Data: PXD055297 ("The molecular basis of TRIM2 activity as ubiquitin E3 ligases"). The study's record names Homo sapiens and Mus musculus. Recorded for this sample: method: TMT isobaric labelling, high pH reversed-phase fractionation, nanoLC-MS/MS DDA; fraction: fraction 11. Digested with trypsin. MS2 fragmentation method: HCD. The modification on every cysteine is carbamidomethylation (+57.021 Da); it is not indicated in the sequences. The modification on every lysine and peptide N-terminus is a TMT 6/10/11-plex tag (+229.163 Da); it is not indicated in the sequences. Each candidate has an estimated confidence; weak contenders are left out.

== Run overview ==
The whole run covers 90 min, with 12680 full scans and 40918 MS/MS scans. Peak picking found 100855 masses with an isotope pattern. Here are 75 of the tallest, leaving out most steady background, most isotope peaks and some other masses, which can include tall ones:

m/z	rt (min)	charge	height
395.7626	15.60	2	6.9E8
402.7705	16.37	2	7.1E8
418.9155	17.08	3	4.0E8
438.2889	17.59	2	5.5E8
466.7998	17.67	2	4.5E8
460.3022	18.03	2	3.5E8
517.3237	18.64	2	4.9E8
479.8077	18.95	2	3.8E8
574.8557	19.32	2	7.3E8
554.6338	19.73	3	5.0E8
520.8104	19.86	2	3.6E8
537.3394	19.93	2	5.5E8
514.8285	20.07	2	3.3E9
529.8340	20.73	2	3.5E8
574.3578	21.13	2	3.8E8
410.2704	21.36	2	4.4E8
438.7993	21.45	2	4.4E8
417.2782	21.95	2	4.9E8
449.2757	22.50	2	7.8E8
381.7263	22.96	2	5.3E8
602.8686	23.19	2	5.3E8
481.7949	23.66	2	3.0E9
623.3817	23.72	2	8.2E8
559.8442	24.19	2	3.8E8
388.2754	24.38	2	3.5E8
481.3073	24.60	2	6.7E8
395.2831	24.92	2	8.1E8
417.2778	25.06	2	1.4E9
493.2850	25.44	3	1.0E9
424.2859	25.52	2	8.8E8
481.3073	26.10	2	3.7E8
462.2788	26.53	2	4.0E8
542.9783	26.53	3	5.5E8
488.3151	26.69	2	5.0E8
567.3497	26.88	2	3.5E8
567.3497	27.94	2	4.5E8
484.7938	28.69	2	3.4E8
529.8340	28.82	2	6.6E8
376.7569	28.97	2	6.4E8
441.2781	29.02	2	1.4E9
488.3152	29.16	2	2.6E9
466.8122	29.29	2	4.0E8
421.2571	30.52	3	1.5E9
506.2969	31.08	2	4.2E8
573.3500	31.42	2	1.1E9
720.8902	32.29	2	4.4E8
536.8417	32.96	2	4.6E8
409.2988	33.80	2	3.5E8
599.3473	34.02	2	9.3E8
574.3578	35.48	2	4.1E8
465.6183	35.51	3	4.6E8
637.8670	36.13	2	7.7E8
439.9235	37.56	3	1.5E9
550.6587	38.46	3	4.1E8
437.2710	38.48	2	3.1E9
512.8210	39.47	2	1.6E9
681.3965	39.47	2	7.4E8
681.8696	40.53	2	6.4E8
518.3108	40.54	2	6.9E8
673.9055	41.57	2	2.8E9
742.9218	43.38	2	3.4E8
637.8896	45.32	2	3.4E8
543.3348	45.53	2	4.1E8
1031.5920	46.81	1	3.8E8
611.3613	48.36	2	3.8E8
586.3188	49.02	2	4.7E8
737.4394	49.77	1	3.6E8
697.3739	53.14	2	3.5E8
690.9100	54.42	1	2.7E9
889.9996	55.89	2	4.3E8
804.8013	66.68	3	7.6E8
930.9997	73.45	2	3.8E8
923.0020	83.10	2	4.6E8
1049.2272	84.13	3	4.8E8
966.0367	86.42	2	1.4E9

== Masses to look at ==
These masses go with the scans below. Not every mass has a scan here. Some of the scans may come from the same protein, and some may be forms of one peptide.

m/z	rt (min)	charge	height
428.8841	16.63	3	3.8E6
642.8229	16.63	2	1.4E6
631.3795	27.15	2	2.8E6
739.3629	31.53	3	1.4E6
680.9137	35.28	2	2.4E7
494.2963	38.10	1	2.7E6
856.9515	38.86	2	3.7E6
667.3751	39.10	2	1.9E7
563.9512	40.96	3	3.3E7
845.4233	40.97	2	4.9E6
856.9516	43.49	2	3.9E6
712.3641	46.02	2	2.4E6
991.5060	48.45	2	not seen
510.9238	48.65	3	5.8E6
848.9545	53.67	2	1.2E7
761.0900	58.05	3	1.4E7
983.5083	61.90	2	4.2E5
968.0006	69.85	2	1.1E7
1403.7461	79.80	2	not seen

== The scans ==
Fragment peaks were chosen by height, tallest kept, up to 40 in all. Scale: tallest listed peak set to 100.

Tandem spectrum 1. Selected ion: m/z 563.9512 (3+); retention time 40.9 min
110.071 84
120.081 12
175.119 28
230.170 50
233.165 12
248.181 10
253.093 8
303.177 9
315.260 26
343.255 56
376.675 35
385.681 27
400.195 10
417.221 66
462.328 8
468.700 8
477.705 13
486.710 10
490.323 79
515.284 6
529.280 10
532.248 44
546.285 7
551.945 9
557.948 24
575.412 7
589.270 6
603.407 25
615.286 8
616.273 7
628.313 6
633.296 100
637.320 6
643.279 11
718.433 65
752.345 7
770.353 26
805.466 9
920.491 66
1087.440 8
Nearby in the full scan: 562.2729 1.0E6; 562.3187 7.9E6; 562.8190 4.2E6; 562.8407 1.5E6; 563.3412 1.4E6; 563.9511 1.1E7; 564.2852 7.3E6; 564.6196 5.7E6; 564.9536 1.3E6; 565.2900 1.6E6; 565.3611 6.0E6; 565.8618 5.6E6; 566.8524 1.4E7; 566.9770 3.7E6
Putative IDs:
- IFIDSDHTDNQR - 0.99
Protein: Protein disulfide-isomerase (P4hb, P09103)
Fragment assignments: {"175.119": "y1 +R", "303.177": "y2 +Q", "417.221": "y3 +N", "532.248": "y4 +D", "633.296": "y5 +T", "770.353": "y6 +H", "385.681": "y6(2+)", "486.710": "y8(2+) +SD", "1087.440": "y9 +D", "343.255": "b1 +I", "490.323": "b2 +F", "603.407": "b3 +I", "718.433": "b4 +D", "805.466": "b5 +S", "920.491": "b6 +D", "529.280": "b7(2+) +H", "637.320": "b9(2+) +TD", "400.195": "y3-NH3", "615.286": "y5-H2O", "616.273": "y5-NH3", "752.345": "y6-H2O", "376.675": "y6-H2O(2+)", "477.705": "y8-H2O(2+)", "628.313": "b9-H2O(2+)", "315.260": "a1", "462.328": "a2", "575.412": "a3", "557.948": "precursor-H2O(3+)", "253.093": "int. DH", "110.071": "immonium H", "120.081": "immonium F", "230.170": "whole tag"}

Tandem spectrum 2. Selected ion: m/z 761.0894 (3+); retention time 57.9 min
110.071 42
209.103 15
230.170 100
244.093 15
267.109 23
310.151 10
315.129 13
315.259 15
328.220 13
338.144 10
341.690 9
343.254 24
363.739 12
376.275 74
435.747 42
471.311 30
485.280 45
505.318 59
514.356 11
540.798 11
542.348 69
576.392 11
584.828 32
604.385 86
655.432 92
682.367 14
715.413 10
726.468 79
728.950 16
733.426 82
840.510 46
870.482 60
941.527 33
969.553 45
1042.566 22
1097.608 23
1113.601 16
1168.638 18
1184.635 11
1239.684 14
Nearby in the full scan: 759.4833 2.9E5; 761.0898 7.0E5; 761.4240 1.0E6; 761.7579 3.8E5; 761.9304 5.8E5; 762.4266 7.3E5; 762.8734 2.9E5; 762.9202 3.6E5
Putative IDs:
- LQALANEQAATAHEVEK - 0.99
Protein: a variant or close relative of Kinectin (Ktn1, Q61595)
Fragment assignments: {"376.275": "y1 +K", "505.318": "y2 +E", "604.385": "y3 +V", "733.426": "y4 +E", "870.482": "y5 +H", "435.747": "y5(2+)", "941.527": "y6 +A", "1042.566": "y7 +T", "1113.601": "y8 +A", "1184.635": "y9 +A", "343.254": "b1 +L", "471.311": "b2 +Q", "542.348": "b3 +A", "655.432": "b4 +L", "726.468": "b5 +A", "840.510": "b6 +N", "969.553": "b7 +E", "1097.608": "b8 +Q", "1168.638": "b9 +A", "1239.684": "b10 +A", "715.413": "y4-H2O", "315.259": "a1", "514.356": "a3", "209.103": "int. AH", "244.093": "int. NE", "267.109": "int. HE", "310.151": "int. TAH", "315.129": "int. ANE", "338.144": "int. AHE", "110.071": "immonium H", "230.170": "whole tag"}

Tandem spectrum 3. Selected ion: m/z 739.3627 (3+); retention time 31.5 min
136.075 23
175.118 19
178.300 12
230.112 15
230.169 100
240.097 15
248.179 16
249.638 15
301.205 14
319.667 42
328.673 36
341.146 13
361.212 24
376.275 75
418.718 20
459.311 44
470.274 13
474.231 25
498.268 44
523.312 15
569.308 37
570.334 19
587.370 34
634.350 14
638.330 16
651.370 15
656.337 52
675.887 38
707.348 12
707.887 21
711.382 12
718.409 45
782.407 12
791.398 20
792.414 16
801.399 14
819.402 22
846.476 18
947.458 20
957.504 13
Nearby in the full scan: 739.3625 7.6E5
Putative IDs:
- MHASYQETQQMQM(+15.99)K at M+1 - 0.99
Protein: Kinectin (Ktn1, Q61595)
Fragment assignments: {"376.275": "y1 +K", "523.312": "y2 +M(+15.99)", "651.370": "y3 +Q", "782.407": "y4 +M", "361.212": "b1 +M", "498.268": "b2 +H", "249.638": "b2(2+)", "569.308": "b3 +A", "656.337": "b4 +S", "328.673": "b4(2+)", "819.402": "b5 +Y", "947.458": "b6 +Q", "474.231": "b6(2+)", "459.311": "y2-CH4SO", "587.370": "y3-CH4SO", "634.350": "y3-NH3", "718.409": "y4-CH4SO", "638.330": "b4-H2O", "319.667": "b4-H2O(2+)", "801.399": "b5-H2O", "470.274": "a2", "230.112": "int. TQ", "136.075": "immonium Y", "230.169": "whole tag"}

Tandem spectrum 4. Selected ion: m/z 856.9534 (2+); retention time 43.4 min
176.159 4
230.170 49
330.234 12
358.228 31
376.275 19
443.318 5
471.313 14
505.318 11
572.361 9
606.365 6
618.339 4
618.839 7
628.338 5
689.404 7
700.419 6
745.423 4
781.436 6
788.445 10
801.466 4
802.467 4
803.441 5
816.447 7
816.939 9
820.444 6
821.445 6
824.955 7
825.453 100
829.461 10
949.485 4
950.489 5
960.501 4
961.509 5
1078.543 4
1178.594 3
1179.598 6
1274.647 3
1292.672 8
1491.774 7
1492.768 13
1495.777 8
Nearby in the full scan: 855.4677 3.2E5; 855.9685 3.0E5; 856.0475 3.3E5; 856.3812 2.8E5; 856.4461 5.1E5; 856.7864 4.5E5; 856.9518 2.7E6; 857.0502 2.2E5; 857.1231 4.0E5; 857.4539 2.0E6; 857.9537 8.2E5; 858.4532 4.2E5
Putative IDs:
- QLTQEMM(+15.99)TEK - 0.95
Protein: a variant or close relative of Kinectin (Ktn1, Q61595)
Fragment assignments: {"376.275": "y1 +K", "505.318": "y2 +E", "606.365": "y3 +T", "358.228": "b1 +Q", "471.313": "b2 +L", "572.361": "b3 +T", "700.419": "b4 +Q", "829.461": "b5 +E", "960.501": "b6 +M", "689.404": "y4-CH4SO", "820.444": "y5-CH4SO", "949.485": "y6-CH4SO", "1178.594": "y8-CH4SO", "330.234": "a1", "443.318": "a2", "801.466": "a5", "824.955": "precursor-CH4SO(2+)", "230.170": "whole tag", "802.467": "a5 M+1", "821.445": "y5-CH4SO M+1", "961.509": "b6 M+1"}

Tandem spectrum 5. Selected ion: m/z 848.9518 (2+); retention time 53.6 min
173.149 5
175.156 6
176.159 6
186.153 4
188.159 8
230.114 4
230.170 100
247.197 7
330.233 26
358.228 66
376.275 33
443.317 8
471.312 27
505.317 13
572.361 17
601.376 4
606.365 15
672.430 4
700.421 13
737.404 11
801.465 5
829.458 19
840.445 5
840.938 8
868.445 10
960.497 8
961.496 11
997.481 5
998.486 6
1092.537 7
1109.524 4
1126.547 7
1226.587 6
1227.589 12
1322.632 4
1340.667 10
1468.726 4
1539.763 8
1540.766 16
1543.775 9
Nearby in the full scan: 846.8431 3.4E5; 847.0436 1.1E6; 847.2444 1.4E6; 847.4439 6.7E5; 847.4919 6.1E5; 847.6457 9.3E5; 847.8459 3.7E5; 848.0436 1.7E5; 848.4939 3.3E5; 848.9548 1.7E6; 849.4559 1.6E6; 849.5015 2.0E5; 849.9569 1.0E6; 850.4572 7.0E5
Compared with scan 4, the neutral mass is about 16.00 Da lighter. Shared peaks include scan 4's b2, b3, b4, b5, b6, y1, y2 and y3.
Putative IDs:
- QLTQEMMTEK - 0.99
Protein: a variant or close relative of Kinectin (Ktn1, Q61595)
Fragment assignments: {"376.275": "y1 +K", "505.317": "y2 +E", "606.365": "y3 +T", "737.404": "y4 +M", "868.445": "y5 +M", "997.481": "y6 +E", "1226.587": "y8 +TQ", "358.228": "b1 +Q", "471.312": "b2 +L", "572.361": "b3 +T", "700.421": "b4 +Q", "829.458": "b5 +E", "960.497": "b6 +M", "330.233": "a1", "443.317": "a2", "801.465": "a5", "840.445": "precursor-NH3(2+)", "230.114": "int. TQ", "230.170": "whole tag", "998.486": "y6 M+1"}

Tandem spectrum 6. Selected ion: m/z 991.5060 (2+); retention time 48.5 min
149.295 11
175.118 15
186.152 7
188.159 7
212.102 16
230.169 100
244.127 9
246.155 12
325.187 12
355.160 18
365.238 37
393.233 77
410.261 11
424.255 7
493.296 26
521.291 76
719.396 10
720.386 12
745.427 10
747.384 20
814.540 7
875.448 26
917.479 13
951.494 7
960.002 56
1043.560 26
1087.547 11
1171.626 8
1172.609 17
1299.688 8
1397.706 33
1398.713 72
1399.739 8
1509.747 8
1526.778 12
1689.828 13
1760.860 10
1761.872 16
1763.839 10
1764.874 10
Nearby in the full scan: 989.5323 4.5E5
Putative IDs:
- YQPEQPNLVYQM(+15.99)AR - 0.90
Protein: High affinity cationic amino acid transporter 1 (Slc7a1, Q09143)
Fragment assignments: {"175.118": "y1 +R", "246.155": "y2 +A", "393.233": "b1 +Y", "521.291": "b2 +Q", "747.384": "b4 +PE", "875.448": "b5 +Q", "1043.560": "y9-CH4SO", "1171.626": "y10-CH4SO", "1397.706": "y12-CH4SO", "365.238": "a1", "493.296": "a2", "325.187": "int. PNL", "355.160": "int. QPE", "424.255": "int. PNLV", "230.169": "whole tag"}

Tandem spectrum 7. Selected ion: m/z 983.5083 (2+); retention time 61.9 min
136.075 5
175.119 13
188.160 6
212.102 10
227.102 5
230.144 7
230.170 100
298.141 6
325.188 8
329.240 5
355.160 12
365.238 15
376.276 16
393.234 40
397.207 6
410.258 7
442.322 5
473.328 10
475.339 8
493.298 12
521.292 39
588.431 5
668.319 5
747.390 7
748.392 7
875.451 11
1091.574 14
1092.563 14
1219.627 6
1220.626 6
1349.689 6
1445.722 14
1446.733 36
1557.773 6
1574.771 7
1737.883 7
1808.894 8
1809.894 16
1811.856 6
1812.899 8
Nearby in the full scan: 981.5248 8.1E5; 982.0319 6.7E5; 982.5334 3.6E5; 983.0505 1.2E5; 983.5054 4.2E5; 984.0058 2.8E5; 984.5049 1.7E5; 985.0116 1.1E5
Against scan 6, this peptide measures about 16.00 Da lighter. The peaks in common include that scan's b1, b2, b4, b5 and y1.
Putative IDs:
- YQPEQPNLVYQMAR - 0.90
Protein: High affinity cationic amino acid transporter 1 (Slc7a1, Q09143)
Fragment assignments: {"175.119": "y1 +R", "668.319": "y5", "1091.574": "y9", "1219.627": "y10 +Q", "1445.722": "y12 +PE", "393.234": "b1 +Y", "521.292": "b2 +Q", "747.390": "b4 +PE", "875.451": "b5 +Q", "365.238": "a1", "493.298": "a2", "325.188": "int. PNL", "355.160": "int. QPE", "136.075": "immonium Y", "230.170": "whole tag", "1220.626": "y10 M+1"}

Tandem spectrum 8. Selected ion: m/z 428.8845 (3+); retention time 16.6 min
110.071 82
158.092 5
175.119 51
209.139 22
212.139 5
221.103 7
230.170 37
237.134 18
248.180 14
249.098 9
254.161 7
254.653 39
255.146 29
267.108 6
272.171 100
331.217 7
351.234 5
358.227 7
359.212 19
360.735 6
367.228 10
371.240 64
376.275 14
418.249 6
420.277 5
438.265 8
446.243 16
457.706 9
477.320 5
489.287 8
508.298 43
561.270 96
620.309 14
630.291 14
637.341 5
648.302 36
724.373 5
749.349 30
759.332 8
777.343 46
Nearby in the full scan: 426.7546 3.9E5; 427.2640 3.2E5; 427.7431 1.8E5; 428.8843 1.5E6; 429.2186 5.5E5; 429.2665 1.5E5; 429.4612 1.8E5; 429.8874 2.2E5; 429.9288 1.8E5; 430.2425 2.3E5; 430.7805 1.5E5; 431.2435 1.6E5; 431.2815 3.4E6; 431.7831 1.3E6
Putative IDs:
- ESDSEHVPR - 0.99
Protein: Kinectin (Ktn1, Q61595)
Fragment assignments: {"175.119": "y1 +R", "272.171": "y2 +P", "371.240": "y3 +V", "508.298": "y4 +H", "254.653": "y4(2+)", "637.341": "y5 +E", "724.373": "y6 +S", "359.212": "b1 +E", "446.243": "b2 +S", "561.270": "b3 +D", "648.302": "b4 +S", "777.343": "b5 +E", "457.706": "b6(2+) +H", "158.092": "y1-NH3", "254.161": "y2-H2O", "255.146": "y2-NH3", "620.309": "y5-NH3", "630.291": "b4-H2O", "759.332": "b5-H2O", "331.217": "a1", "418.249": "a2", "749.349": "a5", "209.139": "int. HV-CO", "237.134": "int. HV", "249.098": "int. EH-H2O", "267.108": "int. EH", "110.071": "immonium H", "230.170": "whole tag"}

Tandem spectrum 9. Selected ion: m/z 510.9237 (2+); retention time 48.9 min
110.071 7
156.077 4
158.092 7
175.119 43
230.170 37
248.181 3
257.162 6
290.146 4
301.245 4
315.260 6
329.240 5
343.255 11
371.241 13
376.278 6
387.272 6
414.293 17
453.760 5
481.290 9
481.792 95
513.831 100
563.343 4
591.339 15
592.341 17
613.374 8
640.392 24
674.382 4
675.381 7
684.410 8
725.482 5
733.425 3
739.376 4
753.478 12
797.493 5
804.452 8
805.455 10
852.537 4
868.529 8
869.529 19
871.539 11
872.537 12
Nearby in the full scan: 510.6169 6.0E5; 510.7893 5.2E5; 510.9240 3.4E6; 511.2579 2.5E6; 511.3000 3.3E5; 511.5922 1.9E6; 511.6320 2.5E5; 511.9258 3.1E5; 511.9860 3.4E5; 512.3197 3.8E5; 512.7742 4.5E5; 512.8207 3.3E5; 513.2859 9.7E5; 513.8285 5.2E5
Putative IDs: not identified

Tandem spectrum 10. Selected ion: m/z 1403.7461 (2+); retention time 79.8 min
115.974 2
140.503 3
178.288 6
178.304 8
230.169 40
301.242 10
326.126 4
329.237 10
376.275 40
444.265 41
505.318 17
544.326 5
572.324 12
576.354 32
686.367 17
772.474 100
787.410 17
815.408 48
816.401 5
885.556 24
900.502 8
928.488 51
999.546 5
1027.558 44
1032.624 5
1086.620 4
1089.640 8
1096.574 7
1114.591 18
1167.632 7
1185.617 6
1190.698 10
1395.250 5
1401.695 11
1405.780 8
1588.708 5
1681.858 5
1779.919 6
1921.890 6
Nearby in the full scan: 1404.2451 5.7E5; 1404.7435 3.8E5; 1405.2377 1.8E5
Putative IDs:
- VDQNELVSASESQTGFLPVAEK - 0.99
Protein: High affinity cationic amino acid transporter 1 (Slc7a1, Q09143)
Fragment assignments: {"376.275": "y1 +K", "505.318": "y2 +E", "576.354": "y3 +A", "772.474": "y5 +PV", "885.556": "y6 +L", "1032.624": "y7 +F", "1089.640": "y8 +G", "1190.698": "y9 +T", "1405.780": "y11 +SQ", "1779.919": "y15", "329.237": "b1 +V", "444.265": "b2 +D", "572.324": "b3 +Q", "686.367": "b4 +N", "815.408": "b5 +E", "928.488": "b6 +L", "1027.558": "b7 +V", "1114.591": "b8 +S", "1185.617": "b9 +A", "1401.695": "b11 +SE", "1096.574": "b8-H2O", "1167.632": "b9-H2O", "301.242": "a1", "544.326": "a3", "787.410": "a5", "230.169": "whole tag"}

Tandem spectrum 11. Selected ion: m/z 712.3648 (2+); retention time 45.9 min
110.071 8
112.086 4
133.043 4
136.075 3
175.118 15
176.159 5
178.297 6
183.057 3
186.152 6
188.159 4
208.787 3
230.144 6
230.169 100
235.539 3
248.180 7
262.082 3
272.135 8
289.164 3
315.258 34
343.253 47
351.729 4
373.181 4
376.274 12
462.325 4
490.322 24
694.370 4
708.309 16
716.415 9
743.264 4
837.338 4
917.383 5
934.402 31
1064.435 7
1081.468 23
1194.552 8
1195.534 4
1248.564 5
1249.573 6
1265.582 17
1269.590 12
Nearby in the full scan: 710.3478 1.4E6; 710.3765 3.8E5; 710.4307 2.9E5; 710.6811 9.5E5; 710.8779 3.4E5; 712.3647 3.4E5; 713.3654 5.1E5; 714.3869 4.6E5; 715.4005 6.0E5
Putative IDs:
- IFPEGTCTNR - 0.90
Protein: Lysophosphatidylcholine acyltransferase 1 (Lpcat1, Q3TFD2)
Fragment assignments: {"175.118": "y1 +R", "289.164": "y2 +N", "708.309": "y6", "934.402": "y8 +PE", "1081.468": "y9 +F", "343.253": "b1 +I", "490.322": "b2 +F", "716.415": "b4 +PE", "272.135": "y2-NH3", "373.181": "y3-NH3", "917.383": "y8-NH3", "1064.435": "y9-NH3", "315.258": "a1", "462.325": "a2", "262.082": "int. TC", "112.086": "immonium R-NH3", "133.043": "immonium C(cam)", "230.169": "whole tag"}

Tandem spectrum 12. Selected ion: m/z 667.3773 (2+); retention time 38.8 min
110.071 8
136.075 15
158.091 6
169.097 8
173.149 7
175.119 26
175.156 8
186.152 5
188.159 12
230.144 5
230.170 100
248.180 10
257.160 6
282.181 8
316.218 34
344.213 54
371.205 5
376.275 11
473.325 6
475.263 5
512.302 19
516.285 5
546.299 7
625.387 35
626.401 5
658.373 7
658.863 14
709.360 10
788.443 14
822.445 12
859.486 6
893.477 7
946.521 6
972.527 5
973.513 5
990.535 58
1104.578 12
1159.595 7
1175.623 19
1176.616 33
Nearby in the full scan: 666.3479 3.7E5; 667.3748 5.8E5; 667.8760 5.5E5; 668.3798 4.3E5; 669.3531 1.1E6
Putative IDs:
- NPALYASNVR - 0.99
Protein: Lysophosphatidylcholine acyltransferase 1 (Lpcat1, Q3TFD2)
Fragment assignments: {"175.119": "y1 +R", "475.263": "y4 +SNV", "546.299": "y5 +A", "709.360": "y6 +Y", "822.445": "y7 +L", "893.477": "y8 +A", "990.535": "y9 +P", "344.213": "b1 +N", "512.302": "b3 +PA", "625.387": "b4 +L", "788.443": "b5 +Y", "859.486": "b6 +A", "946.521": "b7 +S", "158.091": "y1-NH3", "257.160": "y2-NH3", "371.205": "y3-NH3", "972.527": "y9-H2O", "973.513": "y9-NH3", "316.218": "a1", "658.373": "precursor-H2O(2+)", "658.863": "precursor-NH3(2+)", "169.097": "int. PA", "282.181": "int. PAL", "516.285": "int. PALYA", "136.075": "immonium Y", "230.170": "whole tag"}

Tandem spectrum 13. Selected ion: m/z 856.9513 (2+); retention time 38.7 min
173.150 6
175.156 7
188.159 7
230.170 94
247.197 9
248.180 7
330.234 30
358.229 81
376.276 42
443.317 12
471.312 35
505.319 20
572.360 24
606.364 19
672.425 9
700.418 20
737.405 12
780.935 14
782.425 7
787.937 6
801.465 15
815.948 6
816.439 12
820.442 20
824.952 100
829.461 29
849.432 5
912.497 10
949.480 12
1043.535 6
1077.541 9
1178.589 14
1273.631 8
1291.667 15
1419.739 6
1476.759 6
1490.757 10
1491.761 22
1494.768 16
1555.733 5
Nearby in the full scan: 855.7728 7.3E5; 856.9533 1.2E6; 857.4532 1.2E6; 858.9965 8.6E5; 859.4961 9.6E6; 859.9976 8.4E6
The same precursor as scan 4, but 5 min earlier. A modification may sit on another residue here, which would move the fragments between the two sites. Shared peaks include that scan's b1, b2, b3, b4, b5, y1, y2 and y3.
Putative IDs:
- QLTQEM(+15.99)MTEK - 0.95
Protein: a variant or close relative of Kinectin (Ktn1, Q61595)
Fragment assignments: {"376.276": "y1 +K", "505.319": "y2 +E", "606.364": "y3 +T", "737.405": "y4 +M", "358.229": "b1 +Q", "471.312": "b2 +L", "572.360": "b3 +T", "700.418": "b4 +Q", "829.461": "b5 +E", "820.442": "y5-CH4SO", "949.480": "y6-CH4SO", "1077.541": "y7-CH4SO", "1178.589": "y8-CH4SO", "912.497": "b6-CH4SO", "1043.535": "b7-CH4SO", "1273.631": "b9-CH4SO", "330.234": "a1", "443.317": "a2", "672.425": "a4", "801.465": "a5", "824.952": "precursor-CH4SO(2+)", "230.170": "whole tag"}

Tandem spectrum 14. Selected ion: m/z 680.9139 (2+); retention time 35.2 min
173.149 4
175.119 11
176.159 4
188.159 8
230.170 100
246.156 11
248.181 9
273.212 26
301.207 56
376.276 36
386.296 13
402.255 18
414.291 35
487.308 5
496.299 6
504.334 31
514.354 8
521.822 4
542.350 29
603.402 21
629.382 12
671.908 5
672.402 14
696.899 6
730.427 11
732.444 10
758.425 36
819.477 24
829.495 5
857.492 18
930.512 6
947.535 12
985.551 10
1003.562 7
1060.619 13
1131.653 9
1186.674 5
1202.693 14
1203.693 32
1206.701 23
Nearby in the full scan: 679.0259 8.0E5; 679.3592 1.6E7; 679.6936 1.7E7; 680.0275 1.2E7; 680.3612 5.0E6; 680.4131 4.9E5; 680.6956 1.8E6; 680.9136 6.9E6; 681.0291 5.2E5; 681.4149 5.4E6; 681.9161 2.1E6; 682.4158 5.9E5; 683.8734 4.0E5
Putative IDs:
- ALQSEVQK - 0.99
Protein: a variant or close relative of Kinectin (Ktn1, Q61595)
Fragment assignments: {"376.276": "y1 +K", "504.334": "y2 +Q", "603.402": "y3 +V", "732.444": "y4 +E", "819.477": "y5 +S", "947.535": "y6 +Q", "1060.619": "y7 +L", "301.207": "b1 +A", "414.291": "b2 +L", "542.350": "b3 +Q", "629.382": "b4 +S", "758.425": "b5 +E", "857.492": "b6 +V", "985.551": "b7 +Q", "487.308": "y2-NH3", "930.512": "y6-NH3", "273.212": "a1", "386.296": "a2", "514.354": "a3", "730.427": "a5", "829.495": "a6", "671.908": "precursor-H2O(2+)", "672.402": "precursor-NH3(2+)", "230.170": "whole tag"}

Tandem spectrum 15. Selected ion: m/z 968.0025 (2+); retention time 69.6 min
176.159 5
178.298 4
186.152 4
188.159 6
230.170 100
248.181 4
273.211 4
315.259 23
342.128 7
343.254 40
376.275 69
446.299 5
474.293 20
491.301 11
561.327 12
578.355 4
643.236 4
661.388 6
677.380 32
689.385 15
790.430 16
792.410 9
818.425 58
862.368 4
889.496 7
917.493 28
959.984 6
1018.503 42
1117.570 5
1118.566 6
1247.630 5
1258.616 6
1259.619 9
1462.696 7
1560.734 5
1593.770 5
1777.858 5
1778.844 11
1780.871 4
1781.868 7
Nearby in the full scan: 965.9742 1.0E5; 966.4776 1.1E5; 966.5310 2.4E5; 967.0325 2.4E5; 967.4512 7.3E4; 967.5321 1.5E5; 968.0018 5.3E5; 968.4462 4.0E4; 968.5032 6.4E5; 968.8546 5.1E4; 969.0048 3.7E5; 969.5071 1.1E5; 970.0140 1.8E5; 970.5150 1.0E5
Putative IDs:
- LMSQEVPEDWDK - 0.99
Protein: Protein disulfide-isomerase (P4hb, P09103)
Fragment assignments: {"376.275": "y1 +K", "491.301": "y2 +D", "677.380": "y3 +W", "792.410": "y4 +D", "1018.503": "y6 +PE", "1117.570": "y7 +V", "343.254": "b1 +L", "474.293": "b2 +M", "561.327": "b3 +S", "689.385": "b4 +Q", "818.425": "b5 +E", "917.493": "b6 +V", "1258.616": "b9 +PED", "315.259": "a1", "446.299": "a2", "661.388": "a4", "790.430": "a5", "889.496": "a6", "342.128": "int. PED", "643.236": "int. PEDWD", "230.170": "whole tag", "1118.566": "y7 M+1"}

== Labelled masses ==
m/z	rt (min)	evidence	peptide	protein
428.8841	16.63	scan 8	ESDSEHVPR	Ktn1
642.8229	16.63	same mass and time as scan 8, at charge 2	ESDSEHVPR	Ktn1
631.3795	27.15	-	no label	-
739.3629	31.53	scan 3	MHASYQETQQMQM(+15.99)K at M+1	Ktn1
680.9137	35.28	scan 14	ALQSEVQK	a variant or close relative of Ktn1
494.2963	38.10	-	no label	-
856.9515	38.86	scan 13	QLTQEM(+15.99)MTEK	a variant or close relative of Ktn1
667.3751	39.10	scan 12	NPALYASNVR	Lpcat1
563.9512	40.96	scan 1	IFIDSDHTDNQR	P4hb
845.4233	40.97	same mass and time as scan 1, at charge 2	IFIDSDHTDNQR	P4hb
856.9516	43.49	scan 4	QLTQEMM(+15.99)TEK	a variant or close relative of Ktn1
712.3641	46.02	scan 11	IFPEGTCTNR	Lpcat1
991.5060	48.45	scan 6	YQPEQPNLVYQM(+15.99)AR	Slc7a1
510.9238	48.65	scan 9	no label	-
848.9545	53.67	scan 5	QLTQEMMTEK	a variant or close relative of Ktn1
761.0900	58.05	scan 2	LQALANEQAATAHEVEK	a variant or close relative of Ktn1
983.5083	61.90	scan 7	YQPEQPNLVYQMAR	Slc7a1
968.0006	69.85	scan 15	LMSQEVPEDWDK	P4hb
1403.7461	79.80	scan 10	VDQNELVSASESQTGFLPVAEK	Slc7a1

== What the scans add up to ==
- Scans 1 and 15: 2 peptides of Protein disulfide-isomerase (P4hb, P09103). These scans cover residues 291-302 and 357-368 of its 509 residues.
- Scans 2, 3, 4, 5, 8, 13 and 14: 5 peptides of Kinectin (Ktn1, Q61595) or of its close relatives.
- Scans 6, 7 and 10: 2 peptides of High affinity cationic amino acid transporter 1 (Slc7a1, Q09143). These scans cover residues 425-438 and 446-467 of its 622 residues.
- Scans 11 and 12: 2 peptides of Lysophosphatidylcholine acyltransferase 1 (Lpcat1, Q3TFD2). These scans cover residues 205-214 and 286-295 of its 534 residues.